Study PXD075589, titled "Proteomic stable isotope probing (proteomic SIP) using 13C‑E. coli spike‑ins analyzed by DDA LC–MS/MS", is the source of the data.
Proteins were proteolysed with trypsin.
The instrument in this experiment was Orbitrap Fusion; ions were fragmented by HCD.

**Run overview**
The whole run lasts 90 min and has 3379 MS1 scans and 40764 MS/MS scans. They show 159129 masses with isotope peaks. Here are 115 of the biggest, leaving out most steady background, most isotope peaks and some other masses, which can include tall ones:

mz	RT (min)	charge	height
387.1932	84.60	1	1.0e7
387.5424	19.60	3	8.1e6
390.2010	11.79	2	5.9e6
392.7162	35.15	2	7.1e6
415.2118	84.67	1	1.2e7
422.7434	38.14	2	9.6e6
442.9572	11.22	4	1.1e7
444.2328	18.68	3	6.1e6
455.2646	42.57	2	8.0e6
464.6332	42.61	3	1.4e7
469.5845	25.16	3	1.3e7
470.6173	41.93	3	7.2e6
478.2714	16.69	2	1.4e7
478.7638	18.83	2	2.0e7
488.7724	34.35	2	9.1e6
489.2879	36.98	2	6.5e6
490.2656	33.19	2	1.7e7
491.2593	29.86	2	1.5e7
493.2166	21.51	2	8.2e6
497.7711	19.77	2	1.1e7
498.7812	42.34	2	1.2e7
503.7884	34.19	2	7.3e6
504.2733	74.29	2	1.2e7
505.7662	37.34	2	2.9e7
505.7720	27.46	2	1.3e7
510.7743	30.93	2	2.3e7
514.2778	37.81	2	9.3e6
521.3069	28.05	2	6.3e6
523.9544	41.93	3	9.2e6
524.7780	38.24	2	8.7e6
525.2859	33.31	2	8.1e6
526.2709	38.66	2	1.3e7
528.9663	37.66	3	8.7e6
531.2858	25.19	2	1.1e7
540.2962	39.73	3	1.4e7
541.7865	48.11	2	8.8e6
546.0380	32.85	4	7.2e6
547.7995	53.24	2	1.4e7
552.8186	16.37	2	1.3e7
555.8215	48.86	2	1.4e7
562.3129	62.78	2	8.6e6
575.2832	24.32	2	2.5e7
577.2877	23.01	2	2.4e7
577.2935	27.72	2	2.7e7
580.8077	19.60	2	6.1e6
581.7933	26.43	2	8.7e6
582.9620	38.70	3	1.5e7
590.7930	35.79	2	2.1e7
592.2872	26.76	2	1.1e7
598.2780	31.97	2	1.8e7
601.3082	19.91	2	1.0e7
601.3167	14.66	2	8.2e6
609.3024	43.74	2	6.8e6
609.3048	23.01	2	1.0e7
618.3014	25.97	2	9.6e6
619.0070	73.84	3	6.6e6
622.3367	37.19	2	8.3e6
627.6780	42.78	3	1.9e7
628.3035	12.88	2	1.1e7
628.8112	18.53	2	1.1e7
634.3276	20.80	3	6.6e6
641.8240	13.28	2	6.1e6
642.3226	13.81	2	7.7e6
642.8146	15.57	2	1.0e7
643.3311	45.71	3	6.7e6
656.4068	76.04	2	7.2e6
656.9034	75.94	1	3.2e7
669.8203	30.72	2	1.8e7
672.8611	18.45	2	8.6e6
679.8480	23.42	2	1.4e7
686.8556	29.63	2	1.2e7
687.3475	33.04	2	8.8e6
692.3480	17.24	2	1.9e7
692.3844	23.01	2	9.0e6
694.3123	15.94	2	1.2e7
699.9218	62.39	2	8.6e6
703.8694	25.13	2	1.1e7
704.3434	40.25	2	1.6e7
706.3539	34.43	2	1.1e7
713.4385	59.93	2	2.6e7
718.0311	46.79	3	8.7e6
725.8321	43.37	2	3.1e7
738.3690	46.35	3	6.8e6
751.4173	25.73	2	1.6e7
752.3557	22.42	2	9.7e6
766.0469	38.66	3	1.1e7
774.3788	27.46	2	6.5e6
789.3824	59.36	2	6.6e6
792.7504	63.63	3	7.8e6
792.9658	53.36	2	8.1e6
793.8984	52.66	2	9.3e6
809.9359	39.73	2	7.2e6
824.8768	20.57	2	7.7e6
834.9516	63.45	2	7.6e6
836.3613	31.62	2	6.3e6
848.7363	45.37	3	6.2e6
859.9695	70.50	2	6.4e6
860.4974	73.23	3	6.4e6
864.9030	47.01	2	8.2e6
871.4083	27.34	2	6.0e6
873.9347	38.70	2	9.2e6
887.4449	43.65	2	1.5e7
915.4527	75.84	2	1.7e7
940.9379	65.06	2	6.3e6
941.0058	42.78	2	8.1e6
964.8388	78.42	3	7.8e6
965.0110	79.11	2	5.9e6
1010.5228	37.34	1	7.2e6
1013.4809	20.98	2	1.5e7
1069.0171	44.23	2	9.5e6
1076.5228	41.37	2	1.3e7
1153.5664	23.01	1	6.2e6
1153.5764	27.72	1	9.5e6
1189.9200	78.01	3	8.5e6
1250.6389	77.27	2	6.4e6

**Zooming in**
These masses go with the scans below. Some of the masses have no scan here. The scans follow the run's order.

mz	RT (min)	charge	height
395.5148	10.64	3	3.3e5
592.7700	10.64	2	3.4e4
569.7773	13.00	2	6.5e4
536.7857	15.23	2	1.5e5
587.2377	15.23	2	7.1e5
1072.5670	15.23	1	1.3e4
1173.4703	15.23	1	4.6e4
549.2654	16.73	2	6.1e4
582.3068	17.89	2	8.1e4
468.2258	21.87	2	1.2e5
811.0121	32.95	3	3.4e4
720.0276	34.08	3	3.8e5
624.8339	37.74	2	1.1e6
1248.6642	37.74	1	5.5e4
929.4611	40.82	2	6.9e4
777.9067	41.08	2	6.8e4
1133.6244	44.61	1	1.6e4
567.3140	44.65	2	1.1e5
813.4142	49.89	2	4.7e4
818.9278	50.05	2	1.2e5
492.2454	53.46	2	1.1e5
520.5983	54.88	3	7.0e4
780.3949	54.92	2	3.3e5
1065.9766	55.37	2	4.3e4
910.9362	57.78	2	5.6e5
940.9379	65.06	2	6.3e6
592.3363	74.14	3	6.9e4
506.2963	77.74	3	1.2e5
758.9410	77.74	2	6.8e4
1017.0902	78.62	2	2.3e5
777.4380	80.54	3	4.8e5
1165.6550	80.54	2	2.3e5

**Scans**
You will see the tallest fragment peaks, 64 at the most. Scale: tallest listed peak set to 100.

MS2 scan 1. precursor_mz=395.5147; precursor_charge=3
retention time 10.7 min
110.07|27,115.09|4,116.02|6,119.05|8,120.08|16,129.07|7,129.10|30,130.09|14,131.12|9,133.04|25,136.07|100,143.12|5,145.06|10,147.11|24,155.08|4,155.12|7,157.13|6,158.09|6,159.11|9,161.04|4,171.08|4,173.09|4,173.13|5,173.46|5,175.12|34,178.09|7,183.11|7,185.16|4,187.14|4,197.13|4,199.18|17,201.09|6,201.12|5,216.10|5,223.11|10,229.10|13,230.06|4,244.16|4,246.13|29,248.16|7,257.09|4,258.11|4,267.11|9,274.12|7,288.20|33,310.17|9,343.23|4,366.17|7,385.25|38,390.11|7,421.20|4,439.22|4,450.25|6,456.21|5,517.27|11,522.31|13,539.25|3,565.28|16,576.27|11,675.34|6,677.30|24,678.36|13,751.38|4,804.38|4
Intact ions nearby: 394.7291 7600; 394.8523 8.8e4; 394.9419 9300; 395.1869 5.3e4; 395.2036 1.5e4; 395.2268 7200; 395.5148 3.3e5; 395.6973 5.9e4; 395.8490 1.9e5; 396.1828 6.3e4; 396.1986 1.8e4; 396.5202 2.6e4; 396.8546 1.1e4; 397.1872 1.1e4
Ranked matches: {"C[+57.0215]LC[+57.0215]NDHPIR": 0.99}
Assigned peaks: 385.25: y3; 175.12: y1; 288.20: y2; 246.13: a2; 110.07: imm(H); 133.04: a1; 522.31: y4; 390.11: C[+57.0215]ND internal; 274.12: b2; 158.09: y1-NH3; 456.21: y7++; 751.38: y6

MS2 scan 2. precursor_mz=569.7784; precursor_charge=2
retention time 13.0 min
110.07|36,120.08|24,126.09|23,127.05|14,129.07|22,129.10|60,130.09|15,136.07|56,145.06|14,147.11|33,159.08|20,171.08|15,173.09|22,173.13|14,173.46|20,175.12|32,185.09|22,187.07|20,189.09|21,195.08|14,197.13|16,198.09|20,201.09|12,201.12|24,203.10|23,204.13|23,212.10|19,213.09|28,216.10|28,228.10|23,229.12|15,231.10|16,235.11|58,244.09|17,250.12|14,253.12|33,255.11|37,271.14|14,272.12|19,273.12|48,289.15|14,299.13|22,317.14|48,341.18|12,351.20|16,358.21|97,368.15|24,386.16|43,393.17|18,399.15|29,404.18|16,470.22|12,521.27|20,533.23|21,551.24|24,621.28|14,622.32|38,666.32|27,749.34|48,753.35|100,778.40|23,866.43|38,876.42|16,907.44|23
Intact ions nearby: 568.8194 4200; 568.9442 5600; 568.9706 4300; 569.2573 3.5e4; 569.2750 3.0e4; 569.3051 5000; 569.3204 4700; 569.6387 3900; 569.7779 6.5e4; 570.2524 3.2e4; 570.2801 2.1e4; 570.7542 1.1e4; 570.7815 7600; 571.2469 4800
Ranked matches: {"GSQISSNNFGK": 0.99}
Assigned peaks: 753.35: y7; 129.10: y1-H2O; 273.12: b3; 866.43: y8; 255.11: b3-H2O; 147.11: y1; 666.32: y6; 120.08: imm(F); 204.13: y2; 351.20: y3; 130.09: y1-NH3; 145.06: b2; 127.05: b2-H2O

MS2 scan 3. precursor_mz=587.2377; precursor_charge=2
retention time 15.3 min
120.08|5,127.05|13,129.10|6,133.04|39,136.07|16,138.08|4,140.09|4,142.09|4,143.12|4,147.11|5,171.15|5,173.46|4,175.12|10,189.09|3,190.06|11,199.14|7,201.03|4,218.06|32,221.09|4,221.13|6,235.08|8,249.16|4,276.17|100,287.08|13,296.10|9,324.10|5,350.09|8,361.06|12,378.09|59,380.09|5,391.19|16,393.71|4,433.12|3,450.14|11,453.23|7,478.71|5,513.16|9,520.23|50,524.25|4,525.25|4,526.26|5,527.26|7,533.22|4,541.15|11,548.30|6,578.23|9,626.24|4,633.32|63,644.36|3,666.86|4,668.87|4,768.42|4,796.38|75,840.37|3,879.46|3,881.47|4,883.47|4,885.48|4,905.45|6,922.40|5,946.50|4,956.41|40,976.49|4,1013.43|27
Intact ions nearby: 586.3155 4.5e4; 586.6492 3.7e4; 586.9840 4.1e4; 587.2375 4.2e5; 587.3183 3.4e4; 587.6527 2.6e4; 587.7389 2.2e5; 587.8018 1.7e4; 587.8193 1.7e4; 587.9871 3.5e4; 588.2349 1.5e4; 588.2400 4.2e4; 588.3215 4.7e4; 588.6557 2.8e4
Ranked matches: {"C[+57.0215]GC[+57.0215]YIEDTR": 0.99}
Assigned peaks: 276.17: y2; 796.38: y6; 633.32: y5; 378.09: b3; 520.23: y4; 956.41: y7; 133.04: a1; 218.06: b2; 1013.43: y8; 391.19: y3; 136.07: imm(Y); 190.06: a2; 541.15: b4; 175.12: y1; 578.23: p-H2O++; 296.10: C[+57.0215]Y-CO internal; 513.16: a4; 350.09: a3; 324.10: C[+57.0215]Y internal; 478.71: y7++

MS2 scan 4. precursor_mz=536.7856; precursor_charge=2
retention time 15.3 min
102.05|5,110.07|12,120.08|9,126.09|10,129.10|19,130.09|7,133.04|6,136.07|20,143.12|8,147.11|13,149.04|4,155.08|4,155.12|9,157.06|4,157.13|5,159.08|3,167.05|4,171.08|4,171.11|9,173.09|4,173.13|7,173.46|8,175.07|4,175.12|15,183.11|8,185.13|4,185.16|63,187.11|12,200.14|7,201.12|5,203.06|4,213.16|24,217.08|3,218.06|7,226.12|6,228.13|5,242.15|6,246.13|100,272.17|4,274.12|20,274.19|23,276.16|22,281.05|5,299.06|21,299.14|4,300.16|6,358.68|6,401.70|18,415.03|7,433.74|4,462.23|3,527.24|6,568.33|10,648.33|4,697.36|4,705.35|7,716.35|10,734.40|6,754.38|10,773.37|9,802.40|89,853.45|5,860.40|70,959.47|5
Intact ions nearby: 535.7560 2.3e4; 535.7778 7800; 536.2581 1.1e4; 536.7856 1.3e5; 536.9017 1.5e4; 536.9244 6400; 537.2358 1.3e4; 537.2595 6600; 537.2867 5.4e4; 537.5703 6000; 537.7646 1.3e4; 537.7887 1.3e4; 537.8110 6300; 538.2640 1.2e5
Ranked matches: {"IVSGPETDVR": 0.99}
Assigned peaks: 860.40: y8; 185.16: a2; 213.16: b2; 274.19: y2; 175.12: y1; 716.35: y6; 773.37: y7; 358.68: y6++; 959.47: y9; 102.05: imm(E)

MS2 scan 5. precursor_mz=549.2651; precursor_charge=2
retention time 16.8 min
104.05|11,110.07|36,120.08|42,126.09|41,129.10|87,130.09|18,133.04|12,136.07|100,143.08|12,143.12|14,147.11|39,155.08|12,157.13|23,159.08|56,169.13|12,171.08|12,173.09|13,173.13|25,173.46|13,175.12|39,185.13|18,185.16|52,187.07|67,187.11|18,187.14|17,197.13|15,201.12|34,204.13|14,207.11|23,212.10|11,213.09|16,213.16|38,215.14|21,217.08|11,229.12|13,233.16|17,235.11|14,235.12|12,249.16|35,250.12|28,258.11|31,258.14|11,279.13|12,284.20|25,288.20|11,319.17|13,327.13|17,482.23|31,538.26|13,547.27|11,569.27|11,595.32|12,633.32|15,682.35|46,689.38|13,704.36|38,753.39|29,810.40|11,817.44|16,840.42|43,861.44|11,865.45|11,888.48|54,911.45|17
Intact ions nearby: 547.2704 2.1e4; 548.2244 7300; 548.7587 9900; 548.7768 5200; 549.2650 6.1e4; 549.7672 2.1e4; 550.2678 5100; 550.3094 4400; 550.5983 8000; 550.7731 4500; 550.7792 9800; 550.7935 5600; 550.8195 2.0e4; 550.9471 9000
Ranked matches: {"DAASASIYGSR": 0.99}
Assigned peaks: 136.07: imm(Y); 187.07: b2; 159.08: a2; 682.35: y6; 840.42: y8; 175.12: y1; 258.11: b3; 482.23: y4; 753.39: y7; 327.13: b4-H2O; 911.45: y9; 319.17: y3; 595.32: y5

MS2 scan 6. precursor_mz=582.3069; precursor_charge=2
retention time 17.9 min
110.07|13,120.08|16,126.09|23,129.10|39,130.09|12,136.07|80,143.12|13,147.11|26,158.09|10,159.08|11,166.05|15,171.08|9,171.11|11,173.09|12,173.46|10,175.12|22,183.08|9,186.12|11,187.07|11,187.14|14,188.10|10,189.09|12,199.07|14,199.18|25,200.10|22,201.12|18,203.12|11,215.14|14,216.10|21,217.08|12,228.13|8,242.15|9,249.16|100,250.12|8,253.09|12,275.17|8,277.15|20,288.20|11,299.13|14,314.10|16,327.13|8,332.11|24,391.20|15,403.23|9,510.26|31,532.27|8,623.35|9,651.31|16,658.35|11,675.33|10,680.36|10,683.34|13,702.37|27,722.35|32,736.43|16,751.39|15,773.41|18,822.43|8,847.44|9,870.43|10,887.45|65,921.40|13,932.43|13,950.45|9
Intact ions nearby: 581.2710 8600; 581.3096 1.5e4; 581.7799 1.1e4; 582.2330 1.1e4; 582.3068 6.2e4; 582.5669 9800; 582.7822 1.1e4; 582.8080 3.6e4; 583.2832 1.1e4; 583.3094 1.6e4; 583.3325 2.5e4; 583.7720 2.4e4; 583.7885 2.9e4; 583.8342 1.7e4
Ranked matches: {"YINAGLEQGAK": 0.99}
Assigned peaks: 249.16: a2; 136.07: imm(Y); 887.45: y9; 129.10: y1-H2O; 702.37: y7; 147.11: y1; 277.15: b2; 773.41: y8; 201.12: y2-NH3; 391.20: b3; 130.09: y1-NH3; 870.43: y9-NH3; 242.15: AGL internal; 403.23: y4; 532.27: y5; 275.17: y3

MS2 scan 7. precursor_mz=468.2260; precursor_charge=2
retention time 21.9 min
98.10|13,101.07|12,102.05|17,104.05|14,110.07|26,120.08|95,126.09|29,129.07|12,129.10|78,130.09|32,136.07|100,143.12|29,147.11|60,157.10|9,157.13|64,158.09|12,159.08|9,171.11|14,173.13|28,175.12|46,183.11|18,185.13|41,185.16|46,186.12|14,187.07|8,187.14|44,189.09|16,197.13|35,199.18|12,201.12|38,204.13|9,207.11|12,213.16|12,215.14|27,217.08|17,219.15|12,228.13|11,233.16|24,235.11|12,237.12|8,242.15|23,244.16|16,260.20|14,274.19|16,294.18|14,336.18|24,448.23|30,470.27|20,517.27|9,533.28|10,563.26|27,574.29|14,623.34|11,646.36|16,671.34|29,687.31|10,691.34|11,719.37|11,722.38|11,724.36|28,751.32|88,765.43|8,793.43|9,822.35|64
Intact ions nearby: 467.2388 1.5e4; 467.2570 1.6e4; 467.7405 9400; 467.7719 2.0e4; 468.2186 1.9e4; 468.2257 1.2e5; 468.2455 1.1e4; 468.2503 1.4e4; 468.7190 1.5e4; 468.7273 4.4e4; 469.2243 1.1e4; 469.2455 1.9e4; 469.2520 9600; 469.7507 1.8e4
Ranked matches: {"IAGMDAMAR": 0.99}
Assigned peaks: 751.32: y7; 822.35: y8; 157.13: a2; 175.12: y1; 185.13: b2; 448.23: y4; 563.26: y5; 242.15: b3; 104.05: imm(M); 158.09: y1-NH3

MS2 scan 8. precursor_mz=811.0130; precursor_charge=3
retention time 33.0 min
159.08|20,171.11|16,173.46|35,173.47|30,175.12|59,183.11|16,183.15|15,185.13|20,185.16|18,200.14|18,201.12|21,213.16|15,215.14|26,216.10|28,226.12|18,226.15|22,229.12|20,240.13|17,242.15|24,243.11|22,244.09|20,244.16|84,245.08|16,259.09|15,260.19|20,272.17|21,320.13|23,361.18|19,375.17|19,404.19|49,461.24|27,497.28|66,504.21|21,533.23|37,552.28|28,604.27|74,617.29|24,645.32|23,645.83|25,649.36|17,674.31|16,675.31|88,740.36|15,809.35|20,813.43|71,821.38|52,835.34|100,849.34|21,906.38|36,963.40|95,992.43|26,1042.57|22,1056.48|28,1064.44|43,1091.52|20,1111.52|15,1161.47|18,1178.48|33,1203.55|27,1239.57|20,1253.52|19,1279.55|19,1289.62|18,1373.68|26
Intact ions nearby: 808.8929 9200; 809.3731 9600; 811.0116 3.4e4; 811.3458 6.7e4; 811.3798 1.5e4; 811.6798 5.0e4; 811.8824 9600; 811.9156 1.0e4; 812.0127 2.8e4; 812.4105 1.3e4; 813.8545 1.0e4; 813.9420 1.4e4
Ranked matches: {"KMDELGFGNC[+57.0215]TNTGAC[+57.0215]AAEC[+57.0215]PK": 0.99}
Assigned peaks: 835.34: y7; 963.40: y9; 675.31: y6; 244.16: y2; 604.27: y5; 821.38: b7; 404.19: y3; 1064.44: y10; 533.23: y4; 906.38: y8; 1178.48: y11; 216.10: TN internal; 617.29: b5; 226.15: y2-H2O; 504.21: b4; 159.08: TG internal; 244.09: b4-NH3++; 1253.52: b11; 375.17: b3; 1161.47: y11-NH3; 245.08: DE internal; 674.31: b6; 171.11: LG internal

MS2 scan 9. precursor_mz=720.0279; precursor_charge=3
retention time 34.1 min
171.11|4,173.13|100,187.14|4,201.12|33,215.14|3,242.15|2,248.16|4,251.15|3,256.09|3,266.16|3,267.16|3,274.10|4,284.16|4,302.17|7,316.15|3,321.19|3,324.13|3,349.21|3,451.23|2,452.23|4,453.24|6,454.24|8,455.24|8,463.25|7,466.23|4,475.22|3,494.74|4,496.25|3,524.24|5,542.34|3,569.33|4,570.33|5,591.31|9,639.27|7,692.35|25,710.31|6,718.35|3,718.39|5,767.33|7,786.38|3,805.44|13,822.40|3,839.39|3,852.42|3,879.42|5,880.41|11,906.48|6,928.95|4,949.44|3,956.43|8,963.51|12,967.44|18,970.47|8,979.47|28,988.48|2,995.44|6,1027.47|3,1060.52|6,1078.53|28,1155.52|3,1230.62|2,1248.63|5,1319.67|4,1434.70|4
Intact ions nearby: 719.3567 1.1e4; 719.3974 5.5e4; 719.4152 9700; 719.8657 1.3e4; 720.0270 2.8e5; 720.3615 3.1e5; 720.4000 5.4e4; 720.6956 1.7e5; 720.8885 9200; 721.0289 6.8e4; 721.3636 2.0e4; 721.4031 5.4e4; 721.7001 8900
Ranked matches: none found

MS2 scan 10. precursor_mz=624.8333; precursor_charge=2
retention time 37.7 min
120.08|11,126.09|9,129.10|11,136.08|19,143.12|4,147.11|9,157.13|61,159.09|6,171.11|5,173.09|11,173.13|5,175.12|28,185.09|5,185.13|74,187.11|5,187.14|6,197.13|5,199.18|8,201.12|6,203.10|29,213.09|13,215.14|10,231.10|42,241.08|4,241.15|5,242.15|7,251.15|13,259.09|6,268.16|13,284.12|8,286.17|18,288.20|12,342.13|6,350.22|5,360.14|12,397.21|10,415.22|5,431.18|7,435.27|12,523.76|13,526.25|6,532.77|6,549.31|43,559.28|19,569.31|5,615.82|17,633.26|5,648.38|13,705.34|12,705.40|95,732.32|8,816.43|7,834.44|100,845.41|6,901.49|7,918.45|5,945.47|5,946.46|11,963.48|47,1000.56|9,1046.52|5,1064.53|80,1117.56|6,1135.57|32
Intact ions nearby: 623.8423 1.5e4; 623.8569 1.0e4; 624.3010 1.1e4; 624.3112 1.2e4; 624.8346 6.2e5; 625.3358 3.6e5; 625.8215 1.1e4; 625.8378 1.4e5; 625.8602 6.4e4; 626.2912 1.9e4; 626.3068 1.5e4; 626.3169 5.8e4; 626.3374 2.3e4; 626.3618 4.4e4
Ranked matches: {"IATEEGVNFIR": 0.99}
Assigned peaks: 834.44: y7; 705.40: y6; 1064.53: y9; 185.13: b2; 157.13: a2; 963.48: y8; 549.31: y4; 231.10: TE internal; 1135.57: y10; 203.10: TE-CO internal; 175.12: y1; 559.28: y10-H2O++; 286.17: b3; 615.82: p-H2O++; 523.76: y9-H2O++; 648.38: y5; 213.09: TE-H2O internal; 268.16: b3-H2O; 360.14: TEE internal; 288.20: y2; 435.27: y3; 173.09: AT internal; 946.46: y8-NH3; 120.08: imm(F); 397.21: b4-H2O; 431.18: ATEE internal; 816.43: y7-H2O; 1117.56: y10-H2O; 259.09: EE internal; 532.77: y9++; 342.13: TEE-H2O internal; 526.25: b5-H2O; 945.47: y8-H2O; 415.22: b4; 1046.52: y9-H2O; 241.08: EE-H2O internal

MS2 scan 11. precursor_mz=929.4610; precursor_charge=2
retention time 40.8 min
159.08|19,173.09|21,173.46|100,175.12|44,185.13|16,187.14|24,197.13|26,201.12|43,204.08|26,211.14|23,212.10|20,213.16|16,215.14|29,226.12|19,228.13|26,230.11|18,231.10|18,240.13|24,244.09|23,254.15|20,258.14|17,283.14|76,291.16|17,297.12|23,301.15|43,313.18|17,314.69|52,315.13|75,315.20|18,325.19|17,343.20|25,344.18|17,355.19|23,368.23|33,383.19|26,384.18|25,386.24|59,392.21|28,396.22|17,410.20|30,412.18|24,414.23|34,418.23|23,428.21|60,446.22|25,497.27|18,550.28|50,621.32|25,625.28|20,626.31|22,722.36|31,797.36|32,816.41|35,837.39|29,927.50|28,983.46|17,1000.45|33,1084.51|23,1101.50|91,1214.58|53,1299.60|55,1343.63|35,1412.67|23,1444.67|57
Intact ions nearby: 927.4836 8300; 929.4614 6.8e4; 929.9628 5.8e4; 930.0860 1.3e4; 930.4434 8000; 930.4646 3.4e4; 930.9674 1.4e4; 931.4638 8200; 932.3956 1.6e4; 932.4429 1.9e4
Ranked matches: {"SGSTIINTTSVTAYEGEK": 0.90}
Assigned peaks: 315.13: b4-H2O; 428.21: b5-H2O; 1299.60: y12; 797.36: y7; 446.22: b5; 418.23: a5; 1084.51: y10; 1412.67: y13; 625.28: y5; 983.46: y9; 258.14: y2-H2O

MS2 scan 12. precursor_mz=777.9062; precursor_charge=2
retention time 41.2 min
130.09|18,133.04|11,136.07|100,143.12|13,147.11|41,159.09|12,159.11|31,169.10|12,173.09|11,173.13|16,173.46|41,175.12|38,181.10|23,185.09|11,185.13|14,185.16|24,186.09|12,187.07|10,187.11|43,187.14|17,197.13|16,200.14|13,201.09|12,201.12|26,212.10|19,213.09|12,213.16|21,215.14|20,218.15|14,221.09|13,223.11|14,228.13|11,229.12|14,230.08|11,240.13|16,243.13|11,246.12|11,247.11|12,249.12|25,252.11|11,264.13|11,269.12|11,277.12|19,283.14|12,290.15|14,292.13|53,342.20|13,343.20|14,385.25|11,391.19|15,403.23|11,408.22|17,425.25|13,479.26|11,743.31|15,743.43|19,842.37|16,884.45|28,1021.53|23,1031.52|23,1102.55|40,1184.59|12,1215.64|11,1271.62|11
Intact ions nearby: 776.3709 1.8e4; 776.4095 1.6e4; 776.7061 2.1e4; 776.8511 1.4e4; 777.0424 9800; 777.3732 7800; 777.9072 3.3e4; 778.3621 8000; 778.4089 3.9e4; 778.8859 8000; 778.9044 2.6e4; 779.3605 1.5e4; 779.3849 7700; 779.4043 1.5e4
Ranked matches: {"GPNALAFGADQVAPAR": 0.90}
Assigned peaks: 1102.55: y11; 175.12: y1; 884.45: y9; 1031.52: y10; 343.20: y3; 269.12: b3; 1215.64: y12

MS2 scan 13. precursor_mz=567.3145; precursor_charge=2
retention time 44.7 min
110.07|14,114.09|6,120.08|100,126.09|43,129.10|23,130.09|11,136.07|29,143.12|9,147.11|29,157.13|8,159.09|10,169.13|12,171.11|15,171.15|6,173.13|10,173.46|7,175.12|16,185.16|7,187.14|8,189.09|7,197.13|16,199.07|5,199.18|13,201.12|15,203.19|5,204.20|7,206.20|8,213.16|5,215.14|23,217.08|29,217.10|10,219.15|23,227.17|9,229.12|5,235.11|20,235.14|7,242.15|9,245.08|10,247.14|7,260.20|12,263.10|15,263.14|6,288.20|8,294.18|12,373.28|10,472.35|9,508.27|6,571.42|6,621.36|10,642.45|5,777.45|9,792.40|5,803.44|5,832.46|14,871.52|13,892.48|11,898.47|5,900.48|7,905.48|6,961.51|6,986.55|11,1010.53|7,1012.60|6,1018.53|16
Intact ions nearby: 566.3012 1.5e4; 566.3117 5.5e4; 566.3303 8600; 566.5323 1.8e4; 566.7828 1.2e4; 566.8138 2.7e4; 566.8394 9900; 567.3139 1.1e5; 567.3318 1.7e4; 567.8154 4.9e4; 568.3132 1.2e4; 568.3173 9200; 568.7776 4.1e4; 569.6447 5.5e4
Ranked matches: {"FDDNAVVLIK": 0.99}
Assigned peaks: 120.08: imm(F); 147.11: y1; 129.10: y1-H2O; 235.11: a2; 263.10: b2; 871.52: y8; 260.20: y2; 130.09: y1-NH3; 986.55: y9; 373.28: y3; 472.35: y4; 571.42: y5; 642.45: y6

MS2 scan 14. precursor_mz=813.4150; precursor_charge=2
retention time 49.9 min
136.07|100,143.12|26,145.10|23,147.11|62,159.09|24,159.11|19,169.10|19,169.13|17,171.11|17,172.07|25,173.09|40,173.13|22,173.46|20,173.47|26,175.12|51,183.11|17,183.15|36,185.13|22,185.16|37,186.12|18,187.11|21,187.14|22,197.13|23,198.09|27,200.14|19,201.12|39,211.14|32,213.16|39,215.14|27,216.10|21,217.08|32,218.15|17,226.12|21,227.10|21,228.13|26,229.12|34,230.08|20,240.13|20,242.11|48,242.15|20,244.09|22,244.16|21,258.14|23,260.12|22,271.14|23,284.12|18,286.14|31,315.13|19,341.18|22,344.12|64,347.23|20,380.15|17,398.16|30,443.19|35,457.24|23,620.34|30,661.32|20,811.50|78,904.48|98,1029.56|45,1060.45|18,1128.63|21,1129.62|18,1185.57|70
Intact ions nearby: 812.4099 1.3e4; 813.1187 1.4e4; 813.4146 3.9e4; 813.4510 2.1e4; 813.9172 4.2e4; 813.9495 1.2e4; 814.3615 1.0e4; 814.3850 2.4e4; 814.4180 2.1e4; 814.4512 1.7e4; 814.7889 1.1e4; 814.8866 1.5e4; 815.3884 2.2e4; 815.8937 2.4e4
Ranked matches: {"TASVDTFPGLANAYAK": 0.80}
Assigned peaks: 136.07: imm(Y); 904.48: y9; 147.11: y1; 242.11: b3-H2O; 173.09: b2; 201.12: y2-NH3; 145.10: a2; 258.14: ASV internal; 260.12: b3; 341.18: b4-H2O; 242.15: GLA internal; 240.13: ASV-H2O internal; 200.14: y2-H2O; 218.15: y2

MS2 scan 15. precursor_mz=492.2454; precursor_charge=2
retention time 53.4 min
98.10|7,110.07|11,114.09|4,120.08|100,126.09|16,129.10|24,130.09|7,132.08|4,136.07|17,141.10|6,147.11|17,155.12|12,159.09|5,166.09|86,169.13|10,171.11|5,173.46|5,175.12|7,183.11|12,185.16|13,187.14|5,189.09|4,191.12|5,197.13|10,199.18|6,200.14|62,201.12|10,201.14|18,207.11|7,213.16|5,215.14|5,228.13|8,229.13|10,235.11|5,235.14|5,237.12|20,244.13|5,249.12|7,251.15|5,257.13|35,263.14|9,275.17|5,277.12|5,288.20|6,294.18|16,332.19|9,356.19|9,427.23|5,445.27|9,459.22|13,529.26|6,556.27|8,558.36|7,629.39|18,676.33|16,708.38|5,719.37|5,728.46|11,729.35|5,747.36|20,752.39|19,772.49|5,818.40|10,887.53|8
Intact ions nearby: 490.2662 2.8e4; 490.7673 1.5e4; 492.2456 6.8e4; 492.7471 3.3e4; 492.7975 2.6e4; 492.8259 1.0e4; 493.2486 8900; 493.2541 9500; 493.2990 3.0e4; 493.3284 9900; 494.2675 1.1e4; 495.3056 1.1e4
Ranked matches: {"KDDLGFAAF": 0.99}
Assigned peaks: 120.08: imm(F); 166.09: y1; 747.36: b7; 237.12: y2; 676.33: b6; 818.40: b8; 529.26: b5; 244.13: b2; 719.37: a7; 729.35: b7-H2O

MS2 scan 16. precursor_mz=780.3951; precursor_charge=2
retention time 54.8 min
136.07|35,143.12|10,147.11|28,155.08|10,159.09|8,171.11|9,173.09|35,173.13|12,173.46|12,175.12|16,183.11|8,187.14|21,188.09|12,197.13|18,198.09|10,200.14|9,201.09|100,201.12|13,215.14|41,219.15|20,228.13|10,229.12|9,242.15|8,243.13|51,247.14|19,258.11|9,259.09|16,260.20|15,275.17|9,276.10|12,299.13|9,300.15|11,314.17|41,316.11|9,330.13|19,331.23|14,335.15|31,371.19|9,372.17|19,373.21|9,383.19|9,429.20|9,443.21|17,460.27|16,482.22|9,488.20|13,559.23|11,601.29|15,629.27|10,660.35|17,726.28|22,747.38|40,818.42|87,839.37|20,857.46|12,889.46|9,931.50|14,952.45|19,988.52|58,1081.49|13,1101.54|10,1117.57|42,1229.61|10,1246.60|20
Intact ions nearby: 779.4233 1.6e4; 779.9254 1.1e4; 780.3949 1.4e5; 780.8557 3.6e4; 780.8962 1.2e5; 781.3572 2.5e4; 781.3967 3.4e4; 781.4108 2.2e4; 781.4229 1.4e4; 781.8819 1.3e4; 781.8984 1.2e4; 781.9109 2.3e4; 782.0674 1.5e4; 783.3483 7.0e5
Ranked matches: {"AELEEGIASAEEAIK": 0.99}
Assigned peaks: 201.09: b2; 818.42: y8; 988.52: y10; 243.13: EL internal; 1117.57: y11; 215.14: EL-CO internal; 314.17: b3; 747.38: y7; 173.09: a2; 147.11: y1; 1246.60: y12; 372.17: ELE internal; 330.13: AEE internal; 443.21: b4; 660.35: y6; 259.09: EE internal; 460.27: y4; 260.20: y2; 931.50: y9; 331.23: y3; 300.15: EGI internal; 143.12: GI-CO internal; 629.27: b6; 316.11: EEG internal; 171.11: GI internal; 429.20: LEEG internal; 371.19: EGIA internal; 242.15: GIA internal

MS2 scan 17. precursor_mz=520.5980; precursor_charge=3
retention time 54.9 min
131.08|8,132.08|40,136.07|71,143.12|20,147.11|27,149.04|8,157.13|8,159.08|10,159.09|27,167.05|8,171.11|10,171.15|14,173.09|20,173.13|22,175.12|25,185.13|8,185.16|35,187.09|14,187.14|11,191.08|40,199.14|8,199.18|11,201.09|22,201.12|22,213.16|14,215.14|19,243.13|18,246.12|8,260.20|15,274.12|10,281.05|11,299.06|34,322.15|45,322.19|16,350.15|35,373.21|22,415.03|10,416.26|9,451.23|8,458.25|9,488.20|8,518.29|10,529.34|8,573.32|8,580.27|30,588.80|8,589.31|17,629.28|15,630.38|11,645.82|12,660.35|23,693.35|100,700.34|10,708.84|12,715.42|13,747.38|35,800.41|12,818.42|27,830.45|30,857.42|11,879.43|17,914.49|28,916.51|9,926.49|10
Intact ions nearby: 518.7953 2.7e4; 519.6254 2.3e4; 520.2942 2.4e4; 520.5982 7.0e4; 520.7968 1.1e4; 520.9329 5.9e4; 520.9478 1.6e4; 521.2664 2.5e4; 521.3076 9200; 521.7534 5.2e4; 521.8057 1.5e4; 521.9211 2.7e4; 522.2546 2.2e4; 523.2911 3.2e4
The same neutral mass as scan 16, in a different charge state and at about the same time. Recurring here: scan 16's b2, b6, y1, y2, y6, y7 and y8.
Ranked matches: {"AELEEGIASAEEAIK": 0.99}
Assigned peaks: 747.38: y7; 818.42: y8; 147.11: y1; 660.35: y6; 201.09: b2; 173.09: a2; 589.31: y5; 260.20: y2; 629.28: b6; 800.41: y8-H2O

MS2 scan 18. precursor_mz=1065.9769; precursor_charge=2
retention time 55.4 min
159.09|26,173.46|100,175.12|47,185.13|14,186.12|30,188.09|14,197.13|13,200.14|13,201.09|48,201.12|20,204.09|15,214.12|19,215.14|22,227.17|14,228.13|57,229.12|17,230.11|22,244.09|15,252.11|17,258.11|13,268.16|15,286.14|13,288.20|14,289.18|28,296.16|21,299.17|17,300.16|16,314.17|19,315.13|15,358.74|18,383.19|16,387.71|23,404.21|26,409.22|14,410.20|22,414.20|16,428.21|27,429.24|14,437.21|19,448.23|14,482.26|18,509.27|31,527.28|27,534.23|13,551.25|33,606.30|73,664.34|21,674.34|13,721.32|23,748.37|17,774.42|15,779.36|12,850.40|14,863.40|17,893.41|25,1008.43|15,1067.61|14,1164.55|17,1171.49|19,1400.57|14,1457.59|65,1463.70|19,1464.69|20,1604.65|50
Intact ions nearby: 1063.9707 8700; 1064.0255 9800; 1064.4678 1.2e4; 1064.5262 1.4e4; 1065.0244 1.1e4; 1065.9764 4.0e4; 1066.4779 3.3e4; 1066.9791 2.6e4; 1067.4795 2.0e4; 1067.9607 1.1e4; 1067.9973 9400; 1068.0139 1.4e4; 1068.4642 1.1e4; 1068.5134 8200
Ranked matches: {"EAINVFGNDYDTADGTC[+57.0215]IR": 0.99}
Assigned peaks: 606.30: y5; 1457.59: y13; 1604.65: y14; 201.09: b2; 175.12: y1; 509.27: b5-H2O; 428.21: b4; 527.28: b5; 893.41: y8; 721.32: y6; 410.20: b4-H2O; 296.16: b3-H2O; 1171.49: y10; 314.17: b3; 299.17: AIN internal; 1008.43: y9; 244.09: ADG internal; 288.20: y2; 448.23: y3; 1400.57: y12; 674.34: b6

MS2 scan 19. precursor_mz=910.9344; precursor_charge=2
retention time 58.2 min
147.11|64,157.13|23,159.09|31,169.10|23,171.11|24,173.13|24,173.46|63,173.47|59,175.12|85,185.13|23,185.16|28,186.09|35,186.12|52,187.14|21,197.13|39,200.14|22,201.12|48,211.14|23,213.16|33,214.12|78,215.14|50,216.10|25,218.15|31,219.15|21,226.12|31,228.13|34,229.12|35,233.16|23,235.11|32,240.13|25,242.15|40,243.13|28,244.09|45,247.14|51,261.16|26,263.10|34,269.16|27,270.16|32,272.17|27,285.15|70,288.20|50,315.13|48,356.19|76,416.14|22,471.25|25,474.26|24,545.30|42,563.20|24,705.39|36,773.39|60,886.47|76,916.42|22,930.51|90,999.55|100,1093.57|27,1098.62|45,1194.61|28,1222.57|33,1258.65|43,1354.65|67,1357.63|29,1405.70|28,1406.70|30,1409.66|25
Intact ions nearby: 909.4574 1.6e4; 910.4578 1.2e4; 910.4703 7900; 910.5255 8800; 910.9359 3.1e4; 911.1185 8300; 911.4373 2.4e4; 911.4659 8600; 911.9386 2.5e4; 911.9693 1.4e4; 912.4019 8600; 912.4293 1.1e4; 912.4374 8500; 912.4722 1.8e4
Ranked matches: {"FDDNAC[+57.0215]VLLNNAGELR": 0.98}
Assigned peaks: 999.55: y9; 175.12: y1; 886.47: y8; 773.39: y7; 288.20: y2; 1098.62: y10; 1258.65: y11; 545.30: y5; 263.10: b2; 235.11: a2; 474.26: y4; 563.20: b5; 416.14: DDNA internal

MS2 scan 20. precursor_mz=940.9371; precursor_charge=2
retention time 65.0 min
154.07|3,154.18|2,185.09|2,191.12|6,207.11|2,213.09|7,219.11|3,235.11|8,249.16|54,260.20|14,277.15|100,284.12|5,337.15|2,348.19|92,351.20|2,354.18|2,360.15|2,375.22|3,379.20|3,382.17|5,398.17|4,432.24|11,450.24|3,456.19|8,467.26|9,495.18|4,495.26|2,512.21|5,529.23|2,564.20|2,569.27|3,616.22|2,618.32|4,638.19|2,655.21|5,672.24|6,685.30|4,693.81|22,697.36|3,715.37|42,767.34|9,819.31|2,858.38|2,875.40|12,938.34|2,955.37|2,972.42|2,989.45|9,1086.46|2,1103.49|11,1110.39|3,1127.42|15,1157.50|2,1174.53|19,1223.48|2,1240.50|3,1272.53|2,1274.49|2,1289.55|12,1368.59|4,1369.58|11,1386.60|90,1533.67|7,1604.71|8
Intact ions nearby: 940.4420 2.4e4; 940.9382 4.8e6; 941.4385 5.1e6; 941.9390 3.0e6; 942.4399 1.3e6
Ranked matches: {"IYAFPDANNC[+57.0215]PWGDLK": 0.75}
Assigned peaks: 277.15: b2; 348.19: b3; 1386.60: y12; 249.16: a2; 715.37: y6; 693.81: y12++; 1174.53: y10; 260.20: y2; 875.40: y7; 1289.55: y11; 432.24: y4; 1369.58: y12-NH3; 1103.49: y9; 467.26: a4; 989.45: y8; 767.34: y13++; 456.19: PWGD internal; 235.11: YA internal; 1604.71: y14; 213.09: PD internal; 1533.67: y13; 672.24: PDANNC[+57.0215] internal; 191.12: AF-CO internal; 512.21: PDANN internal; 284.12: PDA internal; 382.17: YAF internal; 398.17: PDAN internal; 685.30: y12-NH3++; 618.32: y5; 1368.59: y12-H2O; 697.36: y6-H2O; 375.22: y3; 219.11: AF internal; 569.27: PWGDL internal; 207.11: YA-CO internal; 360.15: FPD internal; 495.26: b4; 1272.53: y11-NH3; 1086.46: y9-NH3; 858.38: y7-NH3; 185.09: PD-CO internal; 1157.50: y10-NH3; 972.42: y8-NH3

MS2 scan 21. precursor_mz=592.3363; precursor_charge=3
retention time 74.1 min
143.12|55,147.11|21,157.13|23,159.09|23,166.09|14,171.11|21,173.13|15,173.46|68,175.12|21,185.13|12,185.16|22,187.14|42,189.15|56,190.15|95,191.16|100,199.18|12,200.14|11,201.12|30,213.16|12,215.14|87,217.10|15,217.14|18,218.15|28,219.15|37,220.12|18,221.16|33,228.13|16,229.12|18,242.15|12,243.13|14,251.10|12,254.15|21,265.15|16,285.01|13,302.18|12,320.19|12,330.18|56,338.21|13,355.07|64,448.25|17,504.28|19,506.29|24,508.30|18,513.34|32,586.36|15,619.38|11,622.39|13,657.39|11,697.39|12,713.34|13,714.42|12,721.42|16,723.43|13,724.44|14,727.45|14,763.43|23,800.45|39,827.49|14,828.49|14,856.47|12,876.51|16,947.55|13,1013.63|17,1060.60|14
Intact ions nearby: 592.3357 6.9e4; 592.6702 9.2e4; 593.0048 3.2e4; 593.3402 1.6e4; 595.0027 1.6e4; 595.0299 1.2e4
Ranked matches: {"LNDLEQLALSYPGVIK picked at isotope +2": 0.80}
Assigned peaks: 513.34: y5; 763.43: y7; 147.11: y1; 228.13: b2; 876.51: y8; 947.55: y9; 713.34: b6; 200.14: a2

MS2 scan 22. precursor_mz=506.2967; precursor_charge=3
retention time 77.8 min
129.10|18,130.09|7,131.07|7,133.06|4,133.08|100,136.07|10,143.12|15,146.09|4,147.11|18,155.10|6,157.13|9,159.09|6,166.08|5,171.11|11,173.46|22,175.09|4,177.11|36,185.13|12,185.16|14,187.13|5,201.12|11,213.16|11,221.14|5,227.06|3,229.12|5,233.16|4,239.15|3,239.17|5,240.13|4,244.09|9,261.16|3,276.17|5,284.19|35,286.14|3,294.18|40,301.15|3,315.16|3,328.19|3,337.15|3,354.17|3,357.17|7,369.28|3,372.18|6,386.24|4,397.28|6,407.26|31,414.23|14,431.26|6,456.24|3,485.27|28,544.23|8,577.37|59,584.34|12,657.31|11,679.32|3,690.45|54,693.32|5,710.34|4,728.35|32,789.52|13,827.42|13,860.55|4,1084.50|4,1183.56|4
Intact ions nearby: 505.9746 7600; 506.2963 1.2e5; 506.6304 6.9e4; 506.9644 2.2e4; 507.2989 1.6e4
Ranked matches: {"DQKN[+0.9840]GLAVLAVLFK": 0.95}
Assigned peaks: 577.37: y5; 690.45: y6; 294.18: y2; 284.19: LAV internal; 728.35: b7; 407.26: y3; 129.10: y1-H2O; 147.11: y1; 414.23: KN[+0.9840]GL internal; 827.42: b8; 789.52: y7; 657.31: b6; 244.09: b2; 544.23: b5; 130.09: y1-NH3; 357.17: N[+0.9840]GLA internal; 372.18: b3; 397.28: LAVL internal; 431.26: AVLF internal; 276.17: y2-H2O; 710.34: b7-H2O; 860.55: y8; 286.14: N[+0.9840]GL internal; 301.15: KN[+0.9840]G internal; 227.06: b2-NH3; 354.17: b3-H2O

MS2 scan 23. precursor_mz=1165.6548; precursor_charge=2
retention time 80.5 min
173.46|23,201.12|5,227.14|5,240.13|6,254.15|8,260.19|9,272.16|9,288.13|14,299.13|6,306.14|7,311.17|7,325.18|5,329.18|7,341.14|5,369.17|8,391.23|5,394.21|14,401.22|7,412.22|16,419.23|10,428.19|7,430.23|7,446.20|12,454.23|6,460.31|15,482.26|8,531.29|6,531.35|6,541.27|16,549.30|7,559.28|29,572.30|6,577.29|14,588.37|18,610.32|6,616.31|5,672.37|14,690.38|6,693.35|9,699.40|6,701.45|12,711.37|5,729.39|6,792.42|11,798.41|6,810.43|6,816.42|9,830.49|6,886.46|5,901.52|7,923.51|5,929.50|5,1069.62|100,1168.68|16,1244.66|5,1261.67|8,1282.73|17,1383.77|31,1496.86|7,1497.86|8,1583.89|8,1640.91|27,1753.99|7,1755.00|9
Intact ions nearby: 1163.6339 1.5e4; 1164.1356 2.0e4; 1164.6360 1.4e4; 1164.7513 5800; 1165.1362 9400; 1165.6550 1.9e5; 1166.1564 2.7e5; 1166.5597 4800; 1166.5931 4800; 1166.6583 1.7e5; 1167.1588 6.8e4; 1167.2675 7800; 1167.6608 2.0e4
Ranked matches: {"SAIGTFLGSLTNVPAAELGATVLK": 0.99}
Assigned peaks: 1069.62: y11; 1383.77: y14; 559.28: b6-H2O; 1640.91: y17; 588.37: y6; 1282.73: y13; 1168.68: y12; 412.22: b5-H2O; 460.31: y4; 288.13: GTF-H2O internal; 577.29: b6; 672.37: b7-H2O; 701.45: y7; 419.23: IGTF internal; 260.19: y2; 272.16: b3; 816.42: b9-H2O; 1755.00: y18 isotope; 254.15: b3-H2O; 482.26: PAAEL internal; 1261.67: b13; 1497.86: y15 isotope; 1583.89: y16; 369.17: PAAE internal; 329.18: b4; 1753.99: y18; 901.52: y9; 1496.86: y15; 430.23: b5; 311.17: b4-H2O; 306.14: GTF internal; 549.30: a6; 690.38: b7; 830.49: y8; 729.39: b8-H2O; 240.13: PAA internal; 531.35: y5; 201.12: SL internal; 929.50: b10-H2O

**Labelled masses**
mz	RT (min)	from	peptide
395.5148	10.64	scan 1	C[+57.0215]LC[+57.0215]NDHPIR
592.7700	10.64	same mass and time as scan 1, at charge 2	C[+57.0215]LC[+57.0215]NDHPIR
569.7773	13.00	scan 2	GSQISSNNFGK
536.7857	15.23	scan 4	IVSGPETDVR
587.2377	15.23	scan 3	C[+57.0215]GC[+57.0215]YIEDTR
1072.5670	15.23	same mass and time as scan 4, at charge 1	IVSGPETDVR
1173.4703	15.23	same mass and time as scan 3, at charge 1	C[+57.0215]GC[+57.0215]YIEDTR
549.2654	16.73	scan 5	DAASASIYGSR
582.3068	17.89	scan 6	YINAGLEQGAK
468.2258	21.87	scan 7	IAGMDAMAR
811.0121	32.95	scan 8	KMDELGFGNC[+57.0215]TNTGAC[+57.0215]AAEC[+57.0215]PK
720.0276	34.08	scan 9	no label
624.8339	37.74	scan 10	IATEEGVNFIR
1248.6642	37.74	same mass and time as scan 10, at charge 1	IATEEGVNFIR
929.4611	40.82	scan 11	SGSTIINTTSVTAYEGEK
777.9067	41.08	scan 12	GPNALAFGADQVAPAR
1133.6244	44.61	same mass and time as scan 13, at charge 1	FDDNAVVLIK
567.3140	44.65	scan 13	FDDNAVVLIK
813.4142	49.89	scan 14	TASVDTFPGLANAYAK (uncertain)
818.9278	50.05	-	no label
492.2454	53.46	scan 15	KDDLGFAAF
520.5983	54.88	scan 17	AELEEGIASAEEAIK
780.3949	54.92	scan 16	AELEEGIASAEEAIK
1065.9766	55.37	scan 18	EAINVFGNDYDTADGTC[+57.0215]IR
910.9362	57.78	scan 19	FDDNAC[+57.0215]VLLNNAGELR
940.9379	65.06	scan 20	IYAFPDANNC[+57.0215]PWGDLK (uncertain)
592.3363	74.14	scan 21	LNDLEQLALSYPGVIK picked at isotope +2 (uncertain)
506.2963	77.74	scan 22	DQKN[+0.9840]GLAVLAVLFK
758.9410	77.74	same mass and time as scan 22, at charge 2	DQKN[+0.9840]GLAVLAVLFK
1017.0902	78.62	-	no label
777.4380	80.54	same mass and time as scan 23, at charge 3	SAIGTFLGSLTNVPAAELGATVLK
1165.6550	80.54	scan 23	SAIGTFLGSLTNVPAAELGATVLK